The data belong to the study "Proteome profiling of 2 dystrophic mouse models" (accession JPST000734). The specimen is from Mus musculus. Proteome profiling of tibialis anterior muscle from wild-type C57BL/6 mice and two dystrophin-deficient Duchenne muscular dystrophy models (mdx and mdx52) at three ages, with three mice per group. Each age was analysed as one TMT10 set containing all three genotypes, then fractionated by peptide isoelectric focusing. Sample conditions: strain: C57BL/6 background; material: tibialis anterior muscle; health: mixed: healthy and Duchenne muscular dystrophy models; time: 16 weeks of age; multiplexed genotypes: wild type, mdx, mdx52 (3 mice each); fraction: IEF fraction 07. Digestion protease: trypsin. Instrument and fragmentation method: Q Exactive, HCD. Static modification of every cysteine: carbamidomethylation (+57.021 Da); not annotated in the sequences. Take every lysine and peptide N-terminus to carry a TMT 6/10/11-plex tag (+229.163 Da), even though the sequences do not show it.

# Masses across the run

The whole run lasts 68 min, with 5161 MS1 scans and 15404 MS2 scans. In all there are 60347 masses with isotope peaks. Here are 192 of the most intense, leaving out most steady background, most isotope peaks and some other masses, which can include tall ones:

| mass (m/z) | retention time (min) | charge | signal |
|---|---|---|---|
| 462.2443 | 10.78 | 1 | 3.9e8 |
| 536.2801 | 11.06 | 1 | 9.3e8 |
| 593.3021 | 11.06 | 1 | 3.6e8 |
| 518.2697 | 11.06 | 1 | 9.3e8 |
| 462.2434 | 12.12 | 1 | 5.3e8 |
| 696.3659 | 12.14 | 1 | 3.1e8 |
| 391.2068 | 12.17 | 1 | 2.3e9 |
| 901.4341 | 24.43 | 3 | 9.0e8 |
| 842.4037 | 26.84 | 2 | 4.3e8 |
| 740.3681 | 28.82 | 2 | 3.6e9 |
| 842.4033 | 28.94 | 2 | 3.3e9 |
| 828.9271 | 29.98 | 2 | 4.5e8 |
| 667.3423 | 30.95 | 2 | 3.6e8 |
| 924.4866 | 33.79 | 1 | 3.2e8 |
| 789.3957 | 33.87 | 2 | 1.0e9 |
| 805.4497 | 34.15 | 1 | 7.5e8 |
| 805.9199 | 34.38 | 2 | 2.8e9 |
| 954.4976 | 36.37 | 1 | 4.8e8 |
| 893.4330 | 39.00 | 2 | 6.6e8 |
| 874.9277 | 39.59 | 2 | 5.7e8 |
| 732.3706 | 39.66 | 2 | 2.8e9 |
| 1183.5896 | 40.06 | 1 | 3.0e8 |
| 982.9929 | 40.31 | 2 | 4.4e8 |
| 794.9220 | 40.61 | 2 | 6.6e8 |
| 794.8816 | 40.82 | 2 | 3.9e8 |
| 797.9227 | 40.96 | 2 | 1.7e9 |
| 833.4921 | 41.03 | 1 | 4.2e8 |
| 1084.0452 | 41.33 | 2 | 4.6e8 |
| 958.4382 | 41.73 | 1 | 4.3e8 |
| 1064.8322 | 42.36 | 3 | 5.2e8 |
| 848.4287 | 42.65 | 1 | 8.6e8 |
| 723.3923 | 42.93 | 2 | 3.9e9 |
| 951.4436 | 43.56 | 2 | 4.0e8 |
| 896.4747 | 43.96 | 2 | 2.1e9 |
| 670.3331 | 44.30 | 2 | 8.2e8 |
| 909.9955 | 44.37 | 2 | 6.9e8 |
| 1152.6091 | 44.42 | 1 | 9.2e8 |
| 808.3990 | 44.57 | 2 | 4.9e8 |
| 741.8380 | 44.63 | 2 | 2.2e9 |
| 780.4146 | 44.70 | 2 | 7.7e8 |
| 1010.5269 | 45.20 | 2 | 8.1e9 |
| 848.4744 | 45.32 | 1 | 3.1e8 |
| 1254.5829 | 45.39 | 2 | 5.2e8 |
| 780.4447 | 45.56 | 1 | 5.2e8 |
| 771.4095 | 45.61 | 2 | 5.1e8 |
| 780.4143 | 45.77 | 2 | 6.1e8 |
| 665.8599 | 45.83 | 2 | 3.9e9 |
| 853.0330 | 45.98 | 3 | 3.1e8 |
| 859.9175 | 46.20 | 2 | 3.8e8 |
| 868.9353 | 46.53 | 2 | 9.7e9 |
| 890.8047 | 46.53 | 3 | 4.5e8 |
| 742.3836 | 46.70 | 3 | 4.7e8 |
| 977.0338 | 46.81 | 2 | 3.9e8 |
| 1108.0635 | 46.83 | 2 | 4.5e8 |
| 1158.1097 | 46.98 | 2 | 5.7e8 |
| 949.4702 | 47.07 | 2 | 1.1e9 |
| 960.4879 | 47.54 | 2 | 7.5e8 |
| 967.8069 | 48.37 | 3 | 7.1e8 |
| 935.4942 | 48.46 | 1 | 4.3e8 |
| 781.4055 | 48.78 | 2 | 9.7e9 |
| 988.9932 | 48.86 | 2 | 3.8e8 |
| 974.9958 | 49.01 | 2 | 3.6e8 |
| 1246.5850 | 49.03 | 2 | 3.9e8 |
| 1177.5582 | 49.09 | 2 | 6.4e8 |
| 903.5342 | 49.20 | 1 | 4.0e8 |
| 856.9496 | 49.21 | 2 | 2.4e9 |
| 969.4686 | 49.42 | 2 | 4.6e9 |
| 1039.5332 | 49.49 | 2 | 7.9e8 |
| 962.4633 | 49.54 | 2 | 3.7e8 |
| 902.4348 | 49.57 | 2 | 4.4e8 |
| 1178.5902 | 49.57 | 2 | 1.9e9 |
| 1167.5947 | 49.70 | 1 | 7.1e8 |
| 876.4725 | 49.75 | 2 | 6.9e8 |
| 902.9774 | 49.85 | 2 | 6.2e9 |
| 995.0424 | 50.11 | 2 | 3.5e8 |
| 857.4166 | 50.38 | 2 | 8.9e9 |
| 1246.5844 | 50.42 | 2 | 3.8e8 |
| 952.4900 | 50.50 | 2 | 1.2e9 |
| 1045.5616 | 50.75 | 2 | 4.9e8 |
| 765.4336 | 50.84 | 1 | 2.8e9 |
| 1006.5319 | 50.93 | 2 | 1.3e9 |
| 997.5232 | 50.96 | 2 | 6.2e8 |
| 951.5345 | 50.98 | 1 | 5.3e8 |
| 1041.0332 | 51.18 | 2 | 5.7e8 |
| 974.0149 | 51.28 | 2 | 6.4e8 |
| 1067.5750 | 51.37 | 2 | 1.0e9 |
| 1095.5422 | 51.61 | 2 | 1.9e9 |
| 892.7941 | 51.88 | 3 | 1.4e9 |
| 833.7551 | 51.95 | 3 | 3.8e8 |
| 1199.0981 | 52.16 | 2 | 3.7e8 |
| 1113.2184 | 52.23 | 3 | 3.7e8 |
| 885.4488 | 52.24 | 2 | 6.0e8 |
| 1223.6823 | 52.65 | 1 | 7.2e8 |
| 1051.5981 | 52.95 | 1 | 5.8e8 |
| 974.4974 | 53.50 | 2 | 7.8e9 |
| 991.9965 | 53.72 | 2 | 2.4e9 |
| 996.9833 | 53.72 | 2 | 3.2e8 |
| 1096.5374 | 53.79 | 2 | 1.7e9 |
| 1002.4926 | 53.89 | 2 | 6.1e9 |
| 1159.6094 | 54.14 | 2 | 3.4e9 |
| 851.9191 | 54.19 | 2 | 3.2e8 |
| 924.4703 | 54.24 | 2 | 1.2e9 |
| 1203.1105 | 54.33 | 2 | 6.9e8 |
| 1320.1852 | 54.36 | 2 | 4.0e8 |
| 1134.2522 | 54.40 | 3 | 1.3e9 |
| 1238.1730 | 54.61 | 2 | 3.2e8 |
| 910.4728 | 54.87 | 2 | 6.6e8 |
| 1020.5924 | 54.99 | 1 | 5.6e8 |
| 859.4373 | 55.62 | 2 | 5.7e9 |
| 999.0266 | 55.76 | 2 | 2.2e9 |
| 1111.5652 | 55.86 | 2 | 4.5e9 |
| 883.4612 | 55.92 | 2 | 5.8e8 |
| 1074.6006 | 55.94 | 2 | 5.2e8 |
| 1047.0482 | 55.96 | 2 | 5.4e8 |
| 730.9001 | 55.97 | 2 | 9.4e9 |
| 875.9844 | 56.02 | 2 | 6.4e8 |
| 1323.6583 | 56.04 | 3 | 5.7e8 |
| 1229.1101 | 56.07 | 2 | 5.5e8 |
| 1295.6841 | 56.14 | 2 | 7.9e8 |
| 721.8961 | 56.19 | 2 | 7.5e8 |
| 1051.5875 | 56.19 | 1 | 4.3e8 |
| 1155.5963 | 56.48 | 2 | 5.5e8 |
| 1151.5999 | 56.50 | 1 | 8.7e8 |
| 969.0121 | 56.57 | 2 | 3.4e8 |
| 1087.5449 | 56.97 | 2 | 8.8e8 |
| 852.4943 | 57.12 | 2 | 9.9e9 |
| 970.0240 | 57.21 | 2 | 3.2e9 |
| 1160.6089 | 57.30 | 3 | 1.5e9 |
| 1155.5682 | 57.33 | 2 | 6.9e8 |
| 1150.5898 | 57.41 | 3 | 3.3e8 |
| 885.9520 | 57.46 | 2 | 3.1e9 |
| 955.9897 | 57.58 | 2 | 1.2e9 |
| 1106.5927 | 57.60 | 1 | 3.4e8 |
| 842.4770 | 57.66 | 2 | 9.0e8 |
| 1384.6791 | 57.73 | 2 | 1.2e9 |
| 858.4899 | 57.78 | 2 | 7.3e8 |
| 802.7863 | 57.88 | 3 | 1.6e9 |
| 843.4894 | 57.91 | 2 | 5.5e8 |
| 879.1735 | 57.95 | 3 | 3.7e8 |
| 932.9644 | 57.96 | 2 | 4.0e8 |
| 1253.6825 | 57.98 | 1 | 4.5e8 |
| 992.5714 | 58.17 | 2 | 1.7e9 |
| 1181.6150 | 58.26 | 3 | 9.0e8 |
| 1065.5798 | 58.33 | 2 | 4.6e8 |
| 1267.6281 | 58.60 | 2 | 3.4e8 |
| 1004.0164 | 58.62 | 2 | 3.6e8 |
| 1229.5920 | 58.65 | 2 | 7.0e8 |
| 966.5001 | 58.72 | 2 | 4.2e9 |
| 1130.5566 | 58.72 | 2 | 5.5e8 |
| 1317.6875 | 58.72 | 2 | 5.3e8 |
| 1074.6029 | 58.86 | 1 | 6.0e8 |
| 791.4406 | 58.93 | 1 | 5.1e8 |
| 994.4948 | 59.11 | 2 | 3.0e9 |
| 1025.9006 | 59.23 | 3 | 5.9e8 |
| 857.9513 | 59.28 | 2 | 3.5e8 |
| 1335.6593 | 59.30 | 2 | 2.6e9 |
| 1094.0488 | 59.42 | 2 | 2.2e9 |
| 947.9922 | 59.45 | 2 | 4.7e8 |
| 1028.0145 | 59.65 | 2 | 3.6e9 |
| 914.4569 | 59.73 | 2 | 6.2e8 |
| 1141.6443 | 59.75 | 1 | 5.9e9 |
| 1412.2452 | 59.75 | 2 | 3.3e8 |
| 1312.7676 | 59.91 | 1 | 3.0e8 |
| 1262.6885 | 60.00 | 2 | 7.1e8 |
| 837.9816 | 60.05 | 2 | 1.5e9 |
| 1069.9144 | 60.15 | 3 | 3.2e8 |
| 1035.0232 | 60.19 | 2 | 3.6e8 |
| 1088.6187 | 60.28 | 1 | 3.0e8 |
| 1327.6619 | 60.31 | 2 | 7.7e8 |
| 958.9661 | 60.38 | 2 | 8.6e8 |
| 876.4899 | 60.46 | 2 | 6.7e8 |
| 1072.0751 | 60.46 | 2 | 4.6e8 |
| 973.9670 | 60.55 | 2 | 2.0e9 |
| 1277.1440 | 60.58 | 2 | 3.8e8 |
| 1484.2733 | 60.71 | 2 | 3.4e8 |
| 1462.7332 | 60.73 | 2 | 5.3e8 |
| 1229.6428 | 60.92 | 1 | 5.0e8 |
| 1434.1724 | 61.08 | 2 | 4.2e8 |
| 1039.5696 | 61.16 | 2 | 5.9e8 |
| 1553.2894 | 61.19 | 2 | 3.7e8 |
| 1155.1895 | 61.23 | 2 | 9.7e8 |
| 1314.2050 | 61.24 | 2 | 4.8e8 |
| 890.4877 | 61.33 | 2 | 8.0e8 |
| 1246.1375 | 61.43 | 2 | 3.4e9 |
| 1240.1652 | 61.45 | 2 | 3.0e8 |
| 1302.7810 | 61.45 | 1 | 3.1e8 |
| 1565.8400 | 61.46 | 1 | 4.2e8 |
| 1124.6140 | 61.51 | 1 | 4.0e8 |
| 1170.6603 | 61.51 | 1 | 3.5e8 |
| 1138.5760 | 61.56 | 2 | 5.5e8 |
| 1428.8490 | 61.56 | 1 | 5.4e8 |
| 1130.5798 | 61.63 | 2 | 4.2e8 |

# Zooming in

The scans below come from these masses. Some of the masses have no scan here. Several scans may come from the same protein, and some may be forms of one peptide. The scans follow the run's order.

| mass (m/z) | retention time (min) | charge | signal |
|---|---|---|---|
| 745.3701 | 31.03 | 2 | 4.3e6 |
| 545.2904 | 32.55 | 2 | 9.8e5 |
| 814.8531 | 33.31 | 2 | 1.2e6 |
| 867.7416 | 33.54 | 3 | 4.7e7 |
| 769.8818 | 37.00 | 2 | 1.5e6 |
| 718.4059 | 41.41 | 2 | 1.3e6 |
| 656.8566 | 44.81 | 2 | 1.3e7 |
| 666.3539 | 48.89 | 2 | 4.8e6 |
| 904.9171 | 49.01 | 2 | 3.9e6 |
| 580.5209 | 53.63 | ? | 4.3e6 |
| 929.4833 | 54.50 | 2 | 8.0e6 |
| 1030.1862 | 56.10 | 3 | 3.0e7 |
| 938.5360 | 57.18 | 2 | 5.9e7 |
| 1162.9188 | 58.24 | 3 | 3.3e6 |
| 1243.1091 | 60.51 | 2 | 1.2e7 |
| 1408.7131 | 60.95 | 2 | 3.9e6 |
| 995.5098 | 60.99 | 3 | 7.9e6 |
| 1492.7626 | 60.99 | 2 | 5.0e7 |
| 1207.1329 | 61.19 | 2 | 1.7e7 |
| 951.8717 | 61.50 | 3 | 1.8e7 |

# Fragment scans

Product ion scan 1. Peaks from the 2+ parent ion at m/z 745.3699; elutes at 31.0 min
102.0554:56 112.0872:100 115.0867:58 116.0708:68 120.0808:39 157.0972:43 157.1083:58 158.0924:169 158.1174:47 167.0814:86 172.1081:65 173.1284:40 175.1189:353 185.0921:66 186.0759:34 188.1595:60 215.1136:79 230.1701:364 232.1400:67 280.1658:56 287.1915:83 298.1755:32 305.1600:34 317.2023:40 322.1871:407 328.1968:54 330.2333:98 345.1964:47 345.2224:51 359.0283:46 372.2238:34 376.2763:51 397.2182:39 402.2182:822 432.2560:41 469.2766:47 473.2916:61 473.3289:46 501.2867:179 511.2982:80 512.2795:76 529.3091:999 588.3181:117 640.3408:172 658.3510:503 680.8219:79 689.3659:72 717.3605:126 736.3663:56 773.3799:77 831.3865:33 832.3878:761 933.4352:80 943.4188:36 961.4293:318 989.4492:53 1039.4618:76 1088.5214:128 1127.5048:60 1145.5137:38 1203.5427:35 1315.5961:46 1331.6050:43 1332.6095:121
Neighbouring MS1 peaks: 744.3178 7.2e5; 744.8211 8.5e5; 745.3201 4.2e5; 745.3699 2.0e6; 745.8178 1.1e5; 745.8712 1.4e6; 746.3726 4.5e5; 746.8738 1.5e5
Peaks accounted for: y1 +R (175.12); y2 +G (232.14); y3 +L (345.22); y4 +S (432.26); y5 +P (529.31); y6 +E (658.35); y7 +D (773.38); y9 +SE (989.45); y10 +V (1088.52); y11 +D (1203.54); b1 +G (287.19); b2 +D (402.22); b3 +V (501.29); b4 +S (588.32); b5 +E (717.36); b6 +D (832.39); b7 +E (961.43); b9 +PS (1145.51); y1-H2O (157.11); y1-NH3 (158.09); y2-NH3 (215.11); y3-NH3 (328.20); y5-H2O (511.30); y5-NH3 (512.28); y6-H2O (640.34); b7-H2O (943.42); b9-H2O (1127.50); a3 (473.29); a5 (689.37); a7 (933.44); prec-H2O^2 (736.37); internal PS-CO (157.10); internal PS-H2O (167.08); internal PS (185.09); internal PSL-H2O (280.17); internal PSL (298.18); E immonium (102.06); R-NH3 immonium (112.09); intact tag (230.17)
Potential peptides: {"GDVSEDEPSLGR": "very strong"}

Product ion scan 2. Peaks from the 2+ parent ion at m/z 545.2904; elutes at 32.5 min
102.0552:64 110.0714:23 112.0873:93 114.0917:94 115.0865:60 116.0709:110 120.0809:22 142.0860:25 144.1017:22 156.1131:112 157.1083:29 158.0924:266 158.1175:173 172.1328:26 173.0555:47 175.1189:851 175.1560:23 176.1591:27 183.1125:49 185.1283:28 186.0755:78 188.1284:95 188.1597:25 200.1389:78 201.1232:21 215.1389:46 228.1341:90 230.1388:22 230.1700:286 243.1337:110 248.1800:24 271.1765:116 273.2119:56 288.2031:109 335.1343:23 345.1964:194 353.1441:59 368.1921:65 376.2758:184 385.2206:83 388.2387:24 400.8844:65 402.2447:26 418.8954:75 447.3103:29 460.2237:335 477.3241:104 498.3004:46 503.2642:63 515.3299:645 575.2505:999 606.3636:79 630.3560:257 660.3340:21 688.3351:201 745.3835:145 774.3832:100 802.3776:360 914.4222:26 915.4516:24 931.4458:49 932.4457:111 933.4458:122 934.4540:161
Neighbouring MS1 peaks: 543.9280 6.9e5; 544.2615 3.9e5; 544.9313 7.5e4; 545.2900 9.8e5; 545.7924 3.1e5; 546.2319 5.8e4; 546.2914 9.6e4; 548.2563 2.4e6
Peaks accounted for: y1 +R (175.12); y2 +L (288.20); y3 +N (402.24); y4 +L (515.33); y5 +D (630.36); y6 +D (745.38); b1 +D (345.20); b2 +D (460.22); b3 +D (575.25); b4 +L (688.34); b5 +N (802.38); y1-H2O (157.11); y1-NH3 (158.09); y2-NH3 (271.18); y3-NH3 (385.22); y4-NH3 (498.30); a5 (774.38); internal LN-CO (200.14); internal LN (228.13); R-NH3 immonium (112.09); intact tag (230.17)
Potential peptides: {"DDDLNLR": "very strong"}

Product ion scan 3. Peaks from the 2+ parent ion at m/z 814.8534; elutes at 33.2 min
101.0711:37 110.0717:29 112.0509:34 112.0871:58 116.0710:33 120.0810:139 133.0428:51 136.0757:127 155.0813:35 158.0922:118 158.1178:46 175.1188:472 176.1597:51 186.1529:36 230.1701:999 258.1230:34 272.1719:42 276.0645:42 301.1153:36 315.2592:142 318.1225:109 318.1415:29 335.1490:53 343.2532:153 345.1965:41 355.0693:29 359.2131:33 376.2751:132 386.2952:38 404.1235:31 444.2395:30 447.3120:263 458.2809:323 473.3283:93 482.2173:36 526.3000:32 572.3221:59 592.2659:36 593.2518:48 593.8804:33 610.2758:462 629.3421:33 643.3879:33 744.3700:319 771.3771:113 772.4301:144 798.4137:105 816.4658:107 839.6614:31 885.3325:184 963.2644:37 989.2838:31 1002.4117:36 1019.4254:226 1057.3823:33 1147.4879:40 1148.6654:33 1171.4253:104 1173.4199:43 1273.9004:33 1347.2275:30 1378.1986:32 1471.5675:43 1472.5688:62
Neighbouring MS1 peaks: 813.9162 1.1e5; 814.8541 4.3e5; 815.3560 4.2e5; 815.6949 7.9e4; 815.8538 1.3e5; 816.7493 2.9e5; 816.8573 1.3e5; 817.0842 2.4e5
Peaks accounted for: y1 +R (175.12); y2 +C (335.15); y3 +F (482.22); y4 +Q (610.28); y6 +CD (885.33); y8 +GD (1057.38); y9 +N (1171.43); b1 +L (343.25); b2 +D (458.28); b3 +N (572.32); b4 +G (629.34); b5 +D (744.37); b7 +CD (1019.43); b8 +Q (1147.49); y1-NH3 (158.09); y2-NH3 (318.12); y4-H2O (592.27); y4-NH3 (593.25); a1 (315.26); internal DC (276.06); internal CDQ (404.12); Q immonium (101.07); R-NH3 immonium (112.09); F immonium (120.08); C(cam) immonium (133.04); intact tag (230.17)
Potential peptides: {"LDNGDCDQFCR": "very strong"}

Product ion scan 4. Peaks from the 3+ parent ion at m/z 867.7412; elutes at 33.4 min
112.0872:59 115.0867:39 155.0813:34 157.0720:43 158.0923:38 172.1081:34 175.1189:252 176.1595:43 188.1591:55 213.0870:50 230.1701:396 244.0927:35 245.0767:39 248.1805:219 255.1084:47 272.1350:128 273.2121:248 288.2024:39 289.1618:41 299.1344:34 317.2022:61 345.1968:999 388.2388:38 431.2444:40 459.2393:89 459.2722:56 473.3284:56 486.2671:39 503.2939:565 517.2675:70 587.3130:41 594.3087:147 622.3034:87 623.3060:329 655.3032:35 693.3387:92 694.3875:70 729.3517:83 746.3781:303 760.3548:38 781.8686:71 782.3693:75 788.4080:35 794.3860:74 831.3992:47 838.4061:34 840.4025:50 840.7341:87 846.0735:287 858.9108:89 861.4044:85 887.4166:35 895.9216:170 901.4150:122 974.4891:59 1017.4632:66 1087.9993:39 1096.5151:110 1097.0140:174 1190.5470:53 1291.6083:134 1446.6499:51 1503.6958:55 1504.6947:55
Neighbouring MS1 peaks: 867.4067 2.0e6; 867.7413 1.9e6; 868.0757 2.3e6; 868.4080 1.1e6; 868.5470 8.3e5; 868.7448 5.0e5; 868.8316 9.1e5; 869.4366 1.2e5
Peaks accounted for: y1 +R (175.12); y2 +N (289.16); y4 +TI (503.29); y6 +QD (746.38); y7 +D (861.40); y8 +I (974.49); y11 +STE (1291.61); y13 +PD (1503.70); b1 +N[+0.9840] (345.20); b2 +N (459.24); b3 +Y (622.30); b4 +A (693.34); b5 +T (794.39); b9^2 (655.30); y1-NH3 (158.09); y2-NH3 (272.14); y4-NH3 (486.27); y6-NH3 (729.35); a1 (317.20); a2 (431.24); a3 (594.31); prec-CH4SO^3 (846.07); internal PD (213.09); internal DQ (244.09); R-NH3 immonium (112.09); intact tag (230.17); b3 iso1 (623.31); y13 iso1 (1504.69)
Potential peptides: {"N[+0.9840]NYATM[+15.9949]RPDSTEIDQDTINR via the M+1 peak": "strong"}

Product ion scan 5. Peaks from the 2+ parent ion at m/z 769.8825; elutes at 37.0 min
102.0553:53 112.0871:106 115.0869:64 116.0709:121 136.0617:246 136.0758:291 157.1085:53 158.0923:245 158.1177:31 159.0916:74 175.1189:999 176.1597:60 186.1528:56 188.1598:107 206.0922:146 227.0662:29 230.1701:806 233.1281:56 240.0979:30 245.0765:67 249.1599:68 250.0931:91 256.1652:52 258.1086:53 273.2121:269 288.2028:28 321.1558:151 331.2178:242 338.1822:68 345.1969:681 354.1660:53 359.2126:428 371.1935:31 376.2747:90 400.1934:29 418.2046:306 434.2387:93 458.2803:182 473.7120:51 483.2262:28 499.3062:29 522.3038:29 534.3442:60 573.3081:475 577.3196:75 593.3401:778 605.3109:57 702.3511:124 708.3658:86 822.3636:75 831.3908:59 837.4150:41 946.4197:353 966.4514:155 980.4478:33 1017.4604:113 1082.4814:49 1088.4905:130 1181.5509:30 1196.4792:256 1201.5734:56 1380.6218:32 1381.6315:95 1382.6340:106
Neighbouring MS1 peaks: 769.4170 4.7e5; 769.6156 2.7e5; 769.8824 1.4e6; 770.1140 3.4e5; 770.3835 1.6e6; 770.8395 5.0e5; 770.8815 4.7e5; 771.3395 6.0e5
Peaks accounted for: y1 +R (175.12); y2 +Y (338.18); y4 +AL (522.30); y5 +A (593.34); y6 +D (708.37); y7 +E (837.42); y8 +E (966.45); b1 +E (359.21); b2 +V (458.28); b3 +D (573.31); b4 +E (702.35); b5 +E (831.39); b6 +D (946.42); b7 +A (1017.46); b8 +A (1088.49); b9 +L (1201.57); y1-H2O (157.11); y1-NH3 (158.09); y2-NH3 (321.16); y3-NH3 (434.24); a1 (331.22); internal DE-H2O (227.07); internal DE (245.08); internal AAL (256.17); internal DAA (258.11); internal DAAL (371.19); E immonium (102.06); R-NH3 immonium (112.09); Y immonium (136.08); intact tag (230.17)
Potential peptides: {"EVDEEDAALYR": "very strong"}

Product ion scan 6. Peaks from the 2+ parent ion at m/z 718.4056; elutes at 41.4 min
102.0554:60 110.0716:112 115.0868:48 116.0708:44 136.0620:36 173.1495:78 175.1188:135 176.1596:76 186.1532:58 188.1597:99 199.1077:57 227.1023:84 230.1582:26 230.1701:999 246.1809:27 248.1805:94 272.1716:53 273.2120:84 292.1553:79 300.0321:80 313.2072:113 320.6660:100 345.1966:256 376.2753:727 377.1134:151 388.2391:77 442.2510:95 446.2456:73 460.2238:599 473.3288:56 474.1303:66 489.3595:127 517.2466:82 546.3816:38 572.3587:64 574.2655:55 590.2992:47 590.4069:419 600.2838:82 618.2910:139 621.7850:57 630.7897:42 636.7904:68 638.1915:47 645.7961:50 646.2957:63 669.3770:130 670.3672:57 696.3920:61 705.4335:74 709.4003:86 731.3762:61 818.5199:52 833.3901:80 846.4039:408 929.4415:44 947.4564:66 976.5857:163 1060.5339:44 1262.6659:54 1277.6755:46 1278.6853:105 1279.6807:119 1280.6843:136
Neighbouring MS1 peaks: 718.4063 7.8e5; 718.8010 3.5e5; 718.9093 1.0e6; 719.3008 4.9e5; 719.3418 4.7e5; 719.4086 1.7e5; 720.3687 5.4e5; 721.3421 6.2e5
Peaks accounted for: y1 +K (376.28); y2 +L (489.36); y3 +T (590.41); y4 +D (705.43); y5 +L (818.52); y7 +GT (976.59); b1 +D (345.20); b2 +D (460.22); b3 +G (517.25); b4 +T (618.29); b5 +L (731.38); b6 +D (846.40); b7 +T (947.46); b8 +L (1060.53); b4-H2O (600.28); b7-H2O (929.44); a4 (590.30); prec-H2O^2 (709.40); intact tag (230.17)
Potential peptides: {"DDGTLDTLK": "very strong"}

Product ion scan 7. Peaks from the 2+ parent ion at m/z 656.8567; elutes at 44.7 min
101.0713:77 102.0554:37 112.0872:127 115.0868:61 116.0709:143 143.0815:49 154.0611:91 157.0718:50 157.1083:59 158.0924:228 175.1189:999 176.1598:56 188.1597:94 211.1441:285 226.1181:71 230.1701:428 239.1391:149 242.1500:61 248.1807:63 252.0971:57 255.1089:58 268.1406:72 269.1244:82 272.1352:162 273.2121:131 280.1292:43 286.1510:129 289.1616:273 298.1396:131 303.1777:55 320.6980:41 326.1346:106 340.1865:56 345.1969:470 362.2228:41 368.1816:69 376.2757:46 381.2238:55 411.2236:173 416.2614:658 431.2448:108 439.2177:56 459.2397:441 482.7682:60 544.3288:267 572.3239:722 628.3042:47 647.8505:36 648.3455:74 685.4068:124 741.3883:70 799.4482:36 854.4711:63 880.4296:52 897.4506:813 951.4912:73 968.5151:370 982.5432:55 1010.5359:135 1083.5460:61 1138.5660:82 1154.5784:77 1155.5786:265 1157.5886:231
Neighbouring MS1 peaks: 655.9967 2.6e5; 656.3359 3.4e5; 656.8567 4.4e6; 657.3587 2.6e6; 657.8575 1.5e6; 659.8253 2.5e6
Peaks accounted for: y1 +R (175.12); y2 +Q (303.18); y3 +L (416.26); y5 +D[-18.0106]D (628.30); y6 +I (741.39); y7 +L (854.47); y8 +N (968.52); b1 +D (345.20); b2 +N (459.24); b3 +L (572.32); b4 +I (685.41); b6 +D[-18.0106]D (897.45); b7 +L (1010.54); y1-H2O (157.11); y1-NH3 (158.09); y2-NH3 (286.15); y8-NH3 (951.49); b6-NH3 (880.43); a2 (431.24); a3 (544.33); a7 (982.54); prec-H2O^2 (647.85); prec-NH3^2 (648.35); internal LQ (242.15); internal ID[-18.0106]D (326.13); internal LID[-18.0106]D (439.22); Q immonium (101.07); R-NH3 immonium (112.09); intact tag (230.17)
Potential peptides: {"DNLID[-18.0106]DLQR": "weak", "DNLIDD[-18.0106]LQR": "weak"}

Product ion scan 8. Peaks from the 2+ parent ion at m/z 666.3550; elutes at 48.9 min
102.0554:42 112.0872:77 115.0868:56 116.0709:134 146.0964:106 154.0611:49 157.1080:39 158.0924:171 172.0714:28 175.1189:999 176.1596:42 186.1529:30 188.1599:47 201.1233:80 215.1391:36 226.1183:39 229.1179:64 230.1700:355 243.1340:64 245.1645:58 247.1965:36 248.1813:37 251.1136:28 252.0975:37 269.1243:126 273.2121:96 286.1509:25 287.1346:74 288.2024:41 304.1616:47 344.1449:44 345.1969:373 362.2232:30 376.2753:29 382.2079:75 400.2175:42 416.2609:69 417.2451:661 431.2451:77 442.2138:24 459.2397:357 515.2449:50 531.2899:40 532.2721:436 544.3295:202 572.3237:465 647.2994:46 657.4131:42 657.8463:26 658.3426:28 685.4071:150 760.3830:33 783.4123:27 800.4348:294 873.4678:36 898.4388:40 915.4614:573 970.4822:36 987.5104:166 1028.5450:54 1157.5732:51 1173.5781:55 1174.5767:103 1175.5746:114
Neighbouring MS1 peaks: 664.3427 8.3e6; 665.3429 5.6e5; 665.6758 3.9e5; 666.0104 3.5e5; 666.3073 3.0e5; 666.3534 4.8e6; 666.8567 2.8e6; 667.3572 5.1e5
Peaks accounted for: y1 +R (175.12); y2 +Q[+0.9840] (304.16); y3 +L (417.25); y4 +D (532.27); y5 +D (647.30); y6 +I (760.38); y7 +L (873.47); y8 +N (987.51); b1 +D (345.20); b2 +N (459.24); b3 +L (572.32); b4 +I (685.41); b5 +D (800.43); b6 +D (915.46); b7 +L (1028.55); y1-H2O (157.11); y1-NH3 (158.09); y2-H2O (286.15); y2-NH3 (287.13); y3-NH3 (400.22); y4-NH3 (515.24); y8-NH3 (970.48); b2-NH3 (442.21); b5-NH3 (783.41); b6-NH3 (898.44); a2 (431.25); a3 (544.33); a4 (657.41); prec-NH3^2 (657.85); internal ID-CO (201.12); internal LQ[+0.9840]-CO (215.14); internal ID (229.12); internal LQ[+0.9840] (243.13); internal IDD (344.14); R-NH3 immonium (112.09); intact tag (230.17); prec-NH3^2 iso1 (658.34)
Potential peptides: {"DNLIDDLQ[+0.9840]R": "very strong"}

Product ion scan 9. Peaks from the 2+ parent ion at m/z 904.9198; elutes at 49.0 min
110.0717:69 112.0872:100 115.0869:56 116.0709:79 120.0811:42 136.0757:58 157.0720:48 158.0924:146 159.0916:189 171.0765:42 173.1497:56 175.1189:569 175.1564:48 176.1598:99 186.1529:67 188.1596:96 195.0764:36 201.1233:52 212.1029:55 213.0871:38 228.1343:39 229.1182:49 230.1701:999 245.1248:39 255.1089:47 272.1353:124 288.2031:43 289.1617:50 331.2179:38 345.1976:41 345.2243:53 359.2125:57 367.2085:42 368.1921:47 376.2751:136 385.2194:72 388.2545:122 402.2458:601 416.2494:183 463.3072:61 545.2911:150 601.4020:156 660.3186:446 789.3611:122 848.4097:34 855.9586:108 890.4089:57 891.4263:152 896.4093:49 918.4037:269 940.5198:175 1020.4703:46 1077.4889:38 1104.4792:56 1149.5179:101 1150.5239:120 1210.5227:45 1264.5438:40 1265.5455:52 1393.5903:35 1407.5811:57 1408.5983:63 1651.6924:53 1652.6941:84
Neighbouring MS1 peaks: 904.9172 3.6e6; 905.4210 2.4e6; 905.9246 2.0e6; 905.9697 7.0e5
Peaks accounted for: y1 +R (175.12); y2 +N (289.16); y3 +L (402.25); y7 (891.43); y8 +E (1020.47); y9 +E (1149.52); y10 +D (1264.54); y11 +E (1393.59); b1 +W (416.25); b2 +E (545.29); b3 +D (660.32); b4 +E (789.36); b5 +E (918.40); b6 +W (1104.48); b9 +STD (1407.58); y1-NH3 (158.09); y2-NH3 (272.14); y3-NH3 (385.22); a1 (388.25); a5 (890.41); prec-NH3^2 (896.41); internal DL-CO (201.12); internal LN (228.13); internal DL (229.12); R-NH3 immonium (112.09); W immonium (159.09); intact tag (230.17); y9 iso1 (1150.52); y10 iso1 (1265.55)
Potential peptides: {"WEDEEWSTDLNR": "very strong"}

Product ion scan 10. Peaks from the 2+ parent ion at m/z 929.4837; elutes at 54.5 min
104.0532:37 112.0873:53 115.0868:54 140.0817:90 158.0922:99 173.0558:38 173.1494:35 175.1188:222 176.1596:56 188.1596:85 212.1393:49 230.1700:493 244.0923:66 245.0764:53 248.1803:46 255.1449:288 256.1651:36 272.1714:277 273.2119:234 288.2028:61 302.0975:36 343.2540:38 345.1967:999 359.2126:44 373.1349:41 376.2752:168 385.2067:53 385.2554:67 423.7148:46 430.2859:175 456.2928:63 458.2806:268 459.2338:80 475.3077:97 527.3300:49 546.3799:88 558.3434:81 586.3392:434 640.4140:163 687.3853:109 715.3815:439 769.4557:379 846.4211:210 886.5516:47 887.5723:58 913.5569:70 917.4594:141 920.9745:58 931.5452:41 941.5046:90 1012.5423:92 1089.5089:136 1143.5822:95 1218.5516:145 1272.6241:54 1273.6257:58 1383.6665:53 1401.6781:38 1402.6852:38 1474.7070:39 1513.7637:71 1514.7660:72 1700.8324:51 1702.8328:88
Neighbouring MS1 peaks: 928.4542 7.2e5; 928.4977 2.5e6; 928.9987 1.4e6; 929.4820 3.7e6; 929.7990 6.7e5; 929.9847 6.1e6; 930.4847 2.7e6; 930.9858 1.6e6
Peaks accounted for: y1 +R (175.12); y2 +P (272.17); y3 +L (385.26); y4 +A (456.29); y5 +A (527.33); y6 +I (640.41); y7 +E (769.46); y9 +GD (941.50); y10 +A (1012.54); y11 +M (1143.58); y12 +E (1272.62); y14 +LQ (1513.76); b1 +D (345.20); b2 +L (458.28); b3 +Q (586.34); b4 +E (715.38); b5 +M (846.42); b6 +A (917.46); b8 +GD (1089.51); b9 +E (1218.55); y1-NH3 (158.09); y2-NH3 (255.14); y13-NH3 (1383.67); a2 (430.29); a3 (558.34); a4 (687.39); prec-NH3^2 (920.97); internal GD (173.06); internal AGD (244.09); internal DE (245.08); internal IAA (256.17); internal GDE (302.10); internal AGDE (373.13); internal EIAA (385.21); M immonium (104.05); R-NH3 immonium (112.09); intact tag (230.17); y12 iso1 (1273.63); y14 iso1 (1514.77)
Potential peptides: {"DLQEMAGDEIAALPR": "very strong"}

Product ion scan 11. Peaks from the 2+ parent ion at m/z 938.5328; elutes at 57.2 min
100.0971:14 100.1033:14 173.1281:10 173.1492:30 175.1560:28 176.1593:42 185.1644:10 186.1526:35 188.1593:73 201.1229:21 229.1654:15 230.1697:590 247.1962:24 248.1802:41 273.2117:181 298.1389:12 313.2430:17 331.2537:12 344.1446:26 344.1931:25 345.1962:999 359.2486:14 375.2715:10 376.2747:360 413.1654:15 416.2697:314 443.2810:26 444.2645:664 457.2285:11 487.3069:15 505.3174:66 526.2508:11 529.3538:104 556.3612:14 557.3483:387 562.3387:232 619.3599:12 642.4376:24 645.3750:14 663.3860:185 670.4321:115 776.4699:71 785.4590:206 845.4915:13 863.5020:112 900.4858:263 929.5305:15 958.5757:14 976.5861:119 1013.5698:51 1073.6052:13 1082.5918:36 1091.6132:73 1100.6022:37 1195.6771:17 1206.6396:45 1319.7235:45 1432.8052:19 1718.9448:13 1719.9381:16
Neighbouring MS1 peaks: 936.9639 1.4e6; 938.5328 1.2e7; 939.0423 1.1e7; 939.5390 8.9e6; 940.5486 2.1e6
Peaks accounted for: y1 +K (376.27); y2 +E (505.32); y3 +G (562.34); y4 +T (663.39); y5 +L (776.47); y6 +S (863.50); y7 +L (976.59); y8 +D (1091.61); y9 +D (1206.64); y10 +L (1319.72); y11 +I (1432.81); b1 +D (345.20); b2 +V (444.26); b3 +I (557.35); b4 +L (670.43); b5 +D (785.46); b6 +D (900.49); b7 +L (1013.57); b8 +S (1100.60); y1-NH3 (359.25); y2-H2O (487.31); y4-H2O (645.38); y6-H2O (845.49); y7-H2O (958.58); y8-H2O (1073.61); b8-H2O (1082.59); b9-H2O (1195.68); a2 (416.27); a3 (529.35); a4 (642.44); prec-H2O^2 (929.53); internal LS-CO (173.13); internal LS (201.12); internal LDD (344.14); internal ILDD (457.23); intact tag (230.17)
Potential peptides: {"DVILDDLSLTGEK": "very strong"}

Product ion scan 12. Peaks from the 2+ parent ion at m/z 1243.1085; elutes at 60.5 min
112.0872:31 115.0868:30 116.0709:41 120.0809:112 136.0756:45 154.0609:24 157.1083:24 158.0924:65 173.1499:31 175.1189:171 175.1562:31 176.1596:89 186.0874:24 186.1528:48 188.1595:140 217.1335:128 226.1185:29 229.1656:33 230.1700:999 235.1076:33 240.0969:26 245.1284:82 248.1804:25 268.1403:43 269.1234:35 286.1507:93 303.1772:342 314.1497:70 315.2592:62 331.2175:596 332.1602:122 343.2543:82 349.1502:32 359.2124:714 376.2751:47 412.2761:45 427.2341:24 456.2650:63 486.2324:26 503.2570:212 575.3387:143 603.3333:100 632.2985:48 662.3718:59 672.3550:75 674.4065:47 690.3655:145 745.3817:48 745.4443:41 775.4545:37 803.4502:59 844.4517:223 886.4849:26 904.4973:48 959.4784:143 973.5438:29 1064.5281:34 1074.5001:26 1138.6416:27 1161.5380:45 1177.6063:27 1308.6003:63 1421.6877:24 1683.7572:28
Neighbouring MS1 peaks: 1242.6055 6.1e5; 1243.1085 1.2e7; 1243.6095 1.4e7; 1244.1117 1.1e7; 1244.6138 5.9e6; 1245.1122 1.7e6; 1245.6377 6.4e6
Peaks accounted for: y1 +R (175.12); y2 +Q (303.18); y4 +AE (503.26); y5 +E (632.30); y6 +L (745.38); y7 +V (844.45); y8 +D (959.48); y9 +D (1074.50); y10 +S (1161.54); y11 +F (1308.60); y12 +L (1421.69); b1 +E (359.21); b2 +P (456.27); b3 +F (603.33); b4 +S (690.37); b5 +L (803.45); b6 +T (904.50); b7 +C (1064.53); b8 +L (1177.61); y1-H2O (157.11); y1-NH3 (158.09); y2-NH3 (286.15); y4-NH3 (486.23); b4-H2O (672.36); b6-H2O (886.48); a1 (331.22); a3 (575.34); a4 (662.37); a5 (775.45); internal PF-CO (217.13); internal FS (235.11); internal PF (245.13); internal PFS-H2O (314.15); internal PFS (332.16); R-NH3 immonium (112.09); F immonium (120.08); intact tag (230.17)
Potential peptides: {"EPFSLTCLFSDDVLEAEQR": "very strong"}

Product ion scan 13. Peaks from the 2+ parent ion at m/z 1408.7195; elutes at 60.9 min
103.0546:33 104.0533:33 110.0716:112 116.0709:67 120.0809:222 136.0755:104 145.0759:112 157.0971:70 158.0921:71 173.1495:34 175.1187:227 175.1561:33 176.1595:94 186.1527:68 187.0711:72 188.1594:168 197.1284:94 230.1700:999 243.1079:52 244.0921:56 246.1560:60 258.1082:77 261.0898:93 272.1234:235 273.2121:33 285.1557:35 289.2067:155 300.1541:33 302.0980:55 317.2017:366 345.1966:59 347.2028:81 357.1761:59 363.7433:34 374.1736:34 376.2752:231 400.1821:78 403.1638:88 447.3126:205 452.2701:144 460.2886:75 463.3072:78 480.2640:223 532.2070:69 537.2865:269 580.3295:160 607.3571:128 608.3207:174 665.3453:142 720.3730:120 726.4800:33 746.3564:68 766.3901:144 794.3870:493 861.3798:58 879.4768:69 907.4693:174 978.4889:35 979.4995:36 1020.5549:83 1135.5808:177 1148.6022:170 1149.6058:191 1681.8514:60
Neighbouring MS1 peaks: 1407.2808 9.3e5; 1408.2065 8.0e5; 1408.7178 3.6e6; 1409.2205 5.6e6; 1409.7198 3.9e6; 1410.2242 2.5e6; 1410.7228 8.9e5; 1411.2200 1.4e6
Peaks accounted for: y1 +R (175.12); y3 +AT (347.20); y4 +L (460.29); y5 +F (607.36); y10 (1148.60); y15 (1681.85); b1 +S (317.20); b2 +Y (480.26); b3 +G (537.29); b4 +A (608.32); b5 +G (665.35); b6 +E (794.39); b7 +L (907.47); b8 +L (1020.55); b9 +D (1135.58); y1-NH3 (158.09); a1 (289.21); a2 (452.27); a4 (580.33); a6 (766.39); a7 (879.48); internal GE (187.07); internal NQ (243.11); internal QE (258.11); internal AVN (285.16); internal GEL (300.15); internal ADAV (357.18); internal DAVN (400.18); F immonium (120.08); Y immonium (136.08); intact tag (230.17); y10 iso1 (1149.61)
Potential peptides: {"SYGAGELLDFSLADAVNQEFLATR": "very strong"}

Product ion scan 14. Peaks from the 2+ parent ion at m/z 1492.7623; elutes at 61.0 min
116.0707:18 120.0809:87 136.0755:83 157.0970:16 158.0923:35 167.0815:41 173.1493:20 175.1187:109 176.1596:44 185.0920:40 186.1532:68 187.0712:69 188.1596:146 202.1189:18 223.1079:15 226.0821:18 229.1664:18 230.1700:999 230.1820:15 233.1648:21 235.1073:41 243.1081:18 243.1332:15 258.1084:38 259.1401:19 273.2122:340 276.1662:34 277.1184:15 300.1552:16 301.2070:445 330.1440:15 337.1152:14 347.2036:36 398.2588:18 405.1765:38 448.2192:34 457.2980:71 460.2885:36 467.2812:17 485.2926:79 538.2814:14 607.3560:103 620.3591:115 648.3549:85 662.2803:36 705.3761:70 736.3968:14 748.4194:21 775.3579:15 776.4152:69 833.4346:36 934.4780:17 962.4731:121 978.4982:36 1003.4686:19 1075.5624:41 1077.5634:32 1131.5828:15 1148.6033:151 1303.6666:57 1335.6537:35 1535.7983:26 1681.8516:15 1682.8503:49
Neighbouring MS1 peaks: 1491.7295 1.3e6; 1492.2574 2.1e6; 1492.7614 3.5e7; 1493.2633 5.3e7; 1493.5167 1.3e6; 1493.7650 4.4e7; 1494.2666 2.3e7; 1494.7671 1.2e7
Against scan 13, the neutral mass is about 168.09 Da heavier. Shared peaks include that scan's y1, y3, y4, y5, y10 and y15. Shifted by that mass: that scan's b1 to 485.29 (b3 here), b2 to 648.35 (b4 here), b3 to 705.38 (b5 here), b4 to 776.42 (b6 here), b5 to 833.43 (b7 here).
Peaks accounted for: y1 +R (175.12); y2 +T (276.17); y3 +A (347.20); y4 +L (460.29); y5 +F (607.36); y6 +E (736.40); y8 +NQ (978.50); y9 +V (1077.56); y10 +A (1148.60); y15 (1681.85); b1 +A (301.21); b2 +P (398.26); b3 +S (485.29); b4 +Y (648.35); b5 +G (705.38); b6 +A (776.42); b7 +G (833.43); b8 +E (962.47); b9 +L (1075.56); b11 +LD (1303.67); y1-NH3 (158.09); y2-NH3 (259.14); y10-NH3 (1131.58); b3-H2O (467.28); a1 (273.21); a3 (457.30); a4 (620.36); a6 (748.42); a8 (934.48); internal PS-CO (157.10); internal PS-H2O (167.08); internal PS (185.09); internal GE (187.07); internal FS (235.11); internal NQ (243.11); internal EL (243.13); internal QE (258.11); internal EF (277.12); internal GEL (300.16); internal QEF (405.18); F immonium (120.08); Y immonium (136.08); intact tag (230.17)
Potential peptides: {"APSYGAGELLDFSLADAVNQEFLATR": "very strong"}

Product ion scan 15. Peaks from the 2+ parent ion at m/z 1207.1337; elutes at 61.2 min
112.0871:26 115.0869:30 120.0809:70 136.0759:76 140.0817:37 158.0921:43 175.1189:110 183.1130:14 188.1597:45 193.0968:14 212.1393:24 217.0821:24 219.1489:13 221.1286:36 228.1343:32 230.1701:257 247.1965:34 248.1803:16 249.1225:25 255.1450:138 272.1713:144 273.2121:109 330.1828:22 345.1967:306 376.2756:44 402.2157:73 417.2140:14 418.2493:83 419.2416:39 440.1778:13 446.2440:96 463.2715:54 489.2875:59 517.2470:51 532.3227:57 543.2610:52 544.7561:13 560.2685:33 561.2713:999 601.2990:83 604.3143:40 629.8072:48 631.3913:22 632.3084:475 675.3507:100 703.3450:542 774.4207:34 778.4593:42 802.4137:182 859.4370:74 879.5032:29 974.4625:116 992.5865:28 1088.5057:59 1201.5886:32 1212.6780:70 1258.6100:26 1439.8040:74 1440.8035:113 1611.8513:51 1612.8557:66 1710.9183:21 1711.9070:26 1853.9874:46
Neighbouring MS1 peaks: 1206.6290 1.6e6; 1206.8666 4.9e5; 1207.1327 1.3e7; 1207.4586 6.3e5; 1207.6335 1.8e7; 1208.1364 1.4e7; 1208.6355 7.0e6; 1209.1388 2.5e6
Peaks accounted for: y1 +R (175.12); y2 +P (272.17); y3 +F (419.24); y4 +L (532.32); y5 +V (631.39); y6 +F (778.46); y7 +T (879.50); y8 +I (992.59); y10 +GY (1212.68); y12 +NI (1439.80); y14 +GD (1611.85); y15 +V (1710.92); b1 +D (345.20); b2 +T (446.24); b3 +D (561.27); b4 +A (632.31); b5 +A (703.35); b6 +V (802.41); b7 +G (859.44); b8 +D (974.46); b9 +N (1088.51); b10 +I (1201.59); b11 +G (1258.61); y1-NH3 (158.09); y2-NH3 (255.15); y3-NH3 (402.22); b3-H2O (543.26); a2 (418.25); a4 (604.31); a5 (675.35); a6 (774.42); internal TD (217.08); internal TF-CO (221.13); internal NI (228.13); internal TF (249.12); R-NH3 immonium (112.09); F immonium (120.08); Y immonium (136.08); intact tag (230.17); y12 iso1 (1440.80); y14 iso1 (1612.86)
Potential peptides: {"DTDAAVGDNIGYITFVLFPR": "very strong"}

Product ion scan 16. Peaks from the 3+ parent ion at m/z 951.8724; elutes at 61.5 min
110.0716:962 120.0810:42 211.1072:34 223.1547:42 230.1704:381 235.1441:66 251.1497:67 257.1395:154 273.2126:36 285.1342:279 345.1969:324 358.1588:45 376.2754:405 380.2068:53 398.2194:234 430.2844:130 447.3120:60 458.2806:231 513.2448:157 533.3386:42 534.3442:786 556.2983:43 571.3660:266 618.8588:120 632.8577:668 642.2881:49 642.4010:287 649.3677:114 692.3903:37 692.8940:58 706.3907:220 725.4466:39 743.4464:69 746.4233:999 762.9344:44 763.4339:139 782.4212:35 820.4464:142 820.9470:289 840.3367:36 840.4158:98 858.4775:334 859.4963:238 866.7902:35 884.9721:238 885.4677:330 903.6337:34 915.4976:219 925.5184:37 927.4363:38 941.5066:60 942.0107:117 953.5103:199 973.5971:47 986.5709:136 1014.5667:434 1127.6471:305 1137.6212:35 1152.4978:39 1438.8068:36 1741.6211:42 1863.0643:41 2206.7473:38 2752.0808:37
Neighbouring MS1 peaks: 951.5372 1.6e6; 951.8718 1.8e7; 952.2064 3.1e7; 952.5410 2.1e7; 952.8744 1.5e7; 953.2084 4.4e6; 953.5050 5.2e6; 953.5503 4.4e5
Peaks accounted for: y1 +K (376.28); y2 +A (447.31); y3 +S (534.34); y4 +D (649.37); y5 +P (746.42); b1 +D (345.20); b2 +I (458.28); b3 +L (571.37); b4 +A (642.40); b5 +T (743.45); b6 +N[+0.9840] (858.48); b7 +G (915.50); b8 +V (1014.57); b9 +I (1127.65); b10^2 +H (632.86); b11^2 +F (706.39); b12^2 +I (762.93); b13^2 +D (820.45); b14^2 +E (884.97); b15^2 +L (941.51); a2 (430.28); a8 (986.57); internal IH-CO (223.15); internal IH (251.15); internal HF-CO (257.14); internal HF (285.13); internal IDE (358.16); internal IHF (398.22); internal HFID (513.24); H immonium (110.07); F immonium (120.08); intact tag (230.17); b14^2 iso1 (885.47); b15^2 iso1 (942.01)
Potential peptides: {"DILATN[+0.9840]GVIHFIDELLIPDSAK": "very strong"}

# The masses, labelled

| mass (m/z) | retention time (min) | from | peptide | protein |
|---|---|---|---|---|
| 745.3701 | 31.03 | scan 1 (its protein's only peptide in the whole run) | GDVSEDEPSLGR | Rnmt (rests on one peptide) |
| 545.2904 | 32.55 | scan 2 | DDDLNLR | Col6a2 |
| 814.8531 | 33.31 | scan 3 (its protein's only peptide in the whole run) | LDNGDCDQFCR | F10 (rests on one peptide) |
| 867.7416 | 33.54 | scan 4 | N[+0.9840]NYATM[+15.9949]RPDSTEIDQDTINR via the M+1 peak | Col6a2 |
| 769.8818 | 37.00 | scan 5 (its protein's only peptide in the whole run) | EVDEEDAALYR | Ric8a (rests on one peptide) |
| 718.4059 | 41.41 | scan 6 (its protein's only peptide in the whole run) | DDGTLDTLK | Heatr3 (rests on one peptide) |
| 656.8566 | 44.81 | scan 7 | DNLID[-18.0106]DLQR (site uncertain) | Des |
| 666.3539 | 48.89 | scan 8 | DNLIDDLQ[+0.9840]R | Des |
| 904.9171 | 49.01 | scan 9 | WEDEEWSTDLNR | Dysf |
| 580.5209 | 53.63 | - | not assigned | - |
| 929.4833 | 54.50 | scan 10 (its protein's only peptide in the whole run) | DLQEMAGDEIAALPR | Mrps14 (rests on one peptide) |
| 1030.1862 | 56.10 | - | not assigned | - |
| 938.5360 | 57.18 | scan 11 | DVILDDLSLTGEK | Dysf |
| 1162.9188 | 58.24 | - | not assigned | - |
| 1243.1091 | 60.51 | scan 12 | EPFSLTCLFSDDVLEAEQR | Myom3 |
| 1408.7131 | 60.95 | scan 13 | SYGAGELLDFSLADAVNQEFLATR | Des |
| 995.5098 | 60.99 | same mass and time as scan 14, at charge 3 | APSYGAGELLDFSLADAVNQEFLATR | Des |
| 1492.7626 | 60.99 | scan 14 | APSYGAGELLDFSLADAVNQEFLATR | Des |
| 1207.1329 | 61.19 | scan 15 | DTDAAVGDNIGYITFVLFPR | Arpc2 |
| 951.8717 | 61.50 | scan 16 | DILATN[+0.9840]GVIHFIDELLIPDSAK | Tgfbi |

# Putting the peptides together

- Scans 2 and 4: 2 peptides of Collagen alpha-2(VI) chain (Col6a2, Q02788). These scans cover residues 229-248 and 754-760 of its 1034 residues.
- Scans 7, 8, 13 and 14: 3 peptides of Desmin (Des, P31001). These scans cover residues 79-104 and 180-188 of its 469 residues.
- Scans 9 and 11: 2 peptides of Dysferlin (Dysf, Q9ESD7). These scans cover residues 1004-1015 and 1832-1844 of its 2090 residues.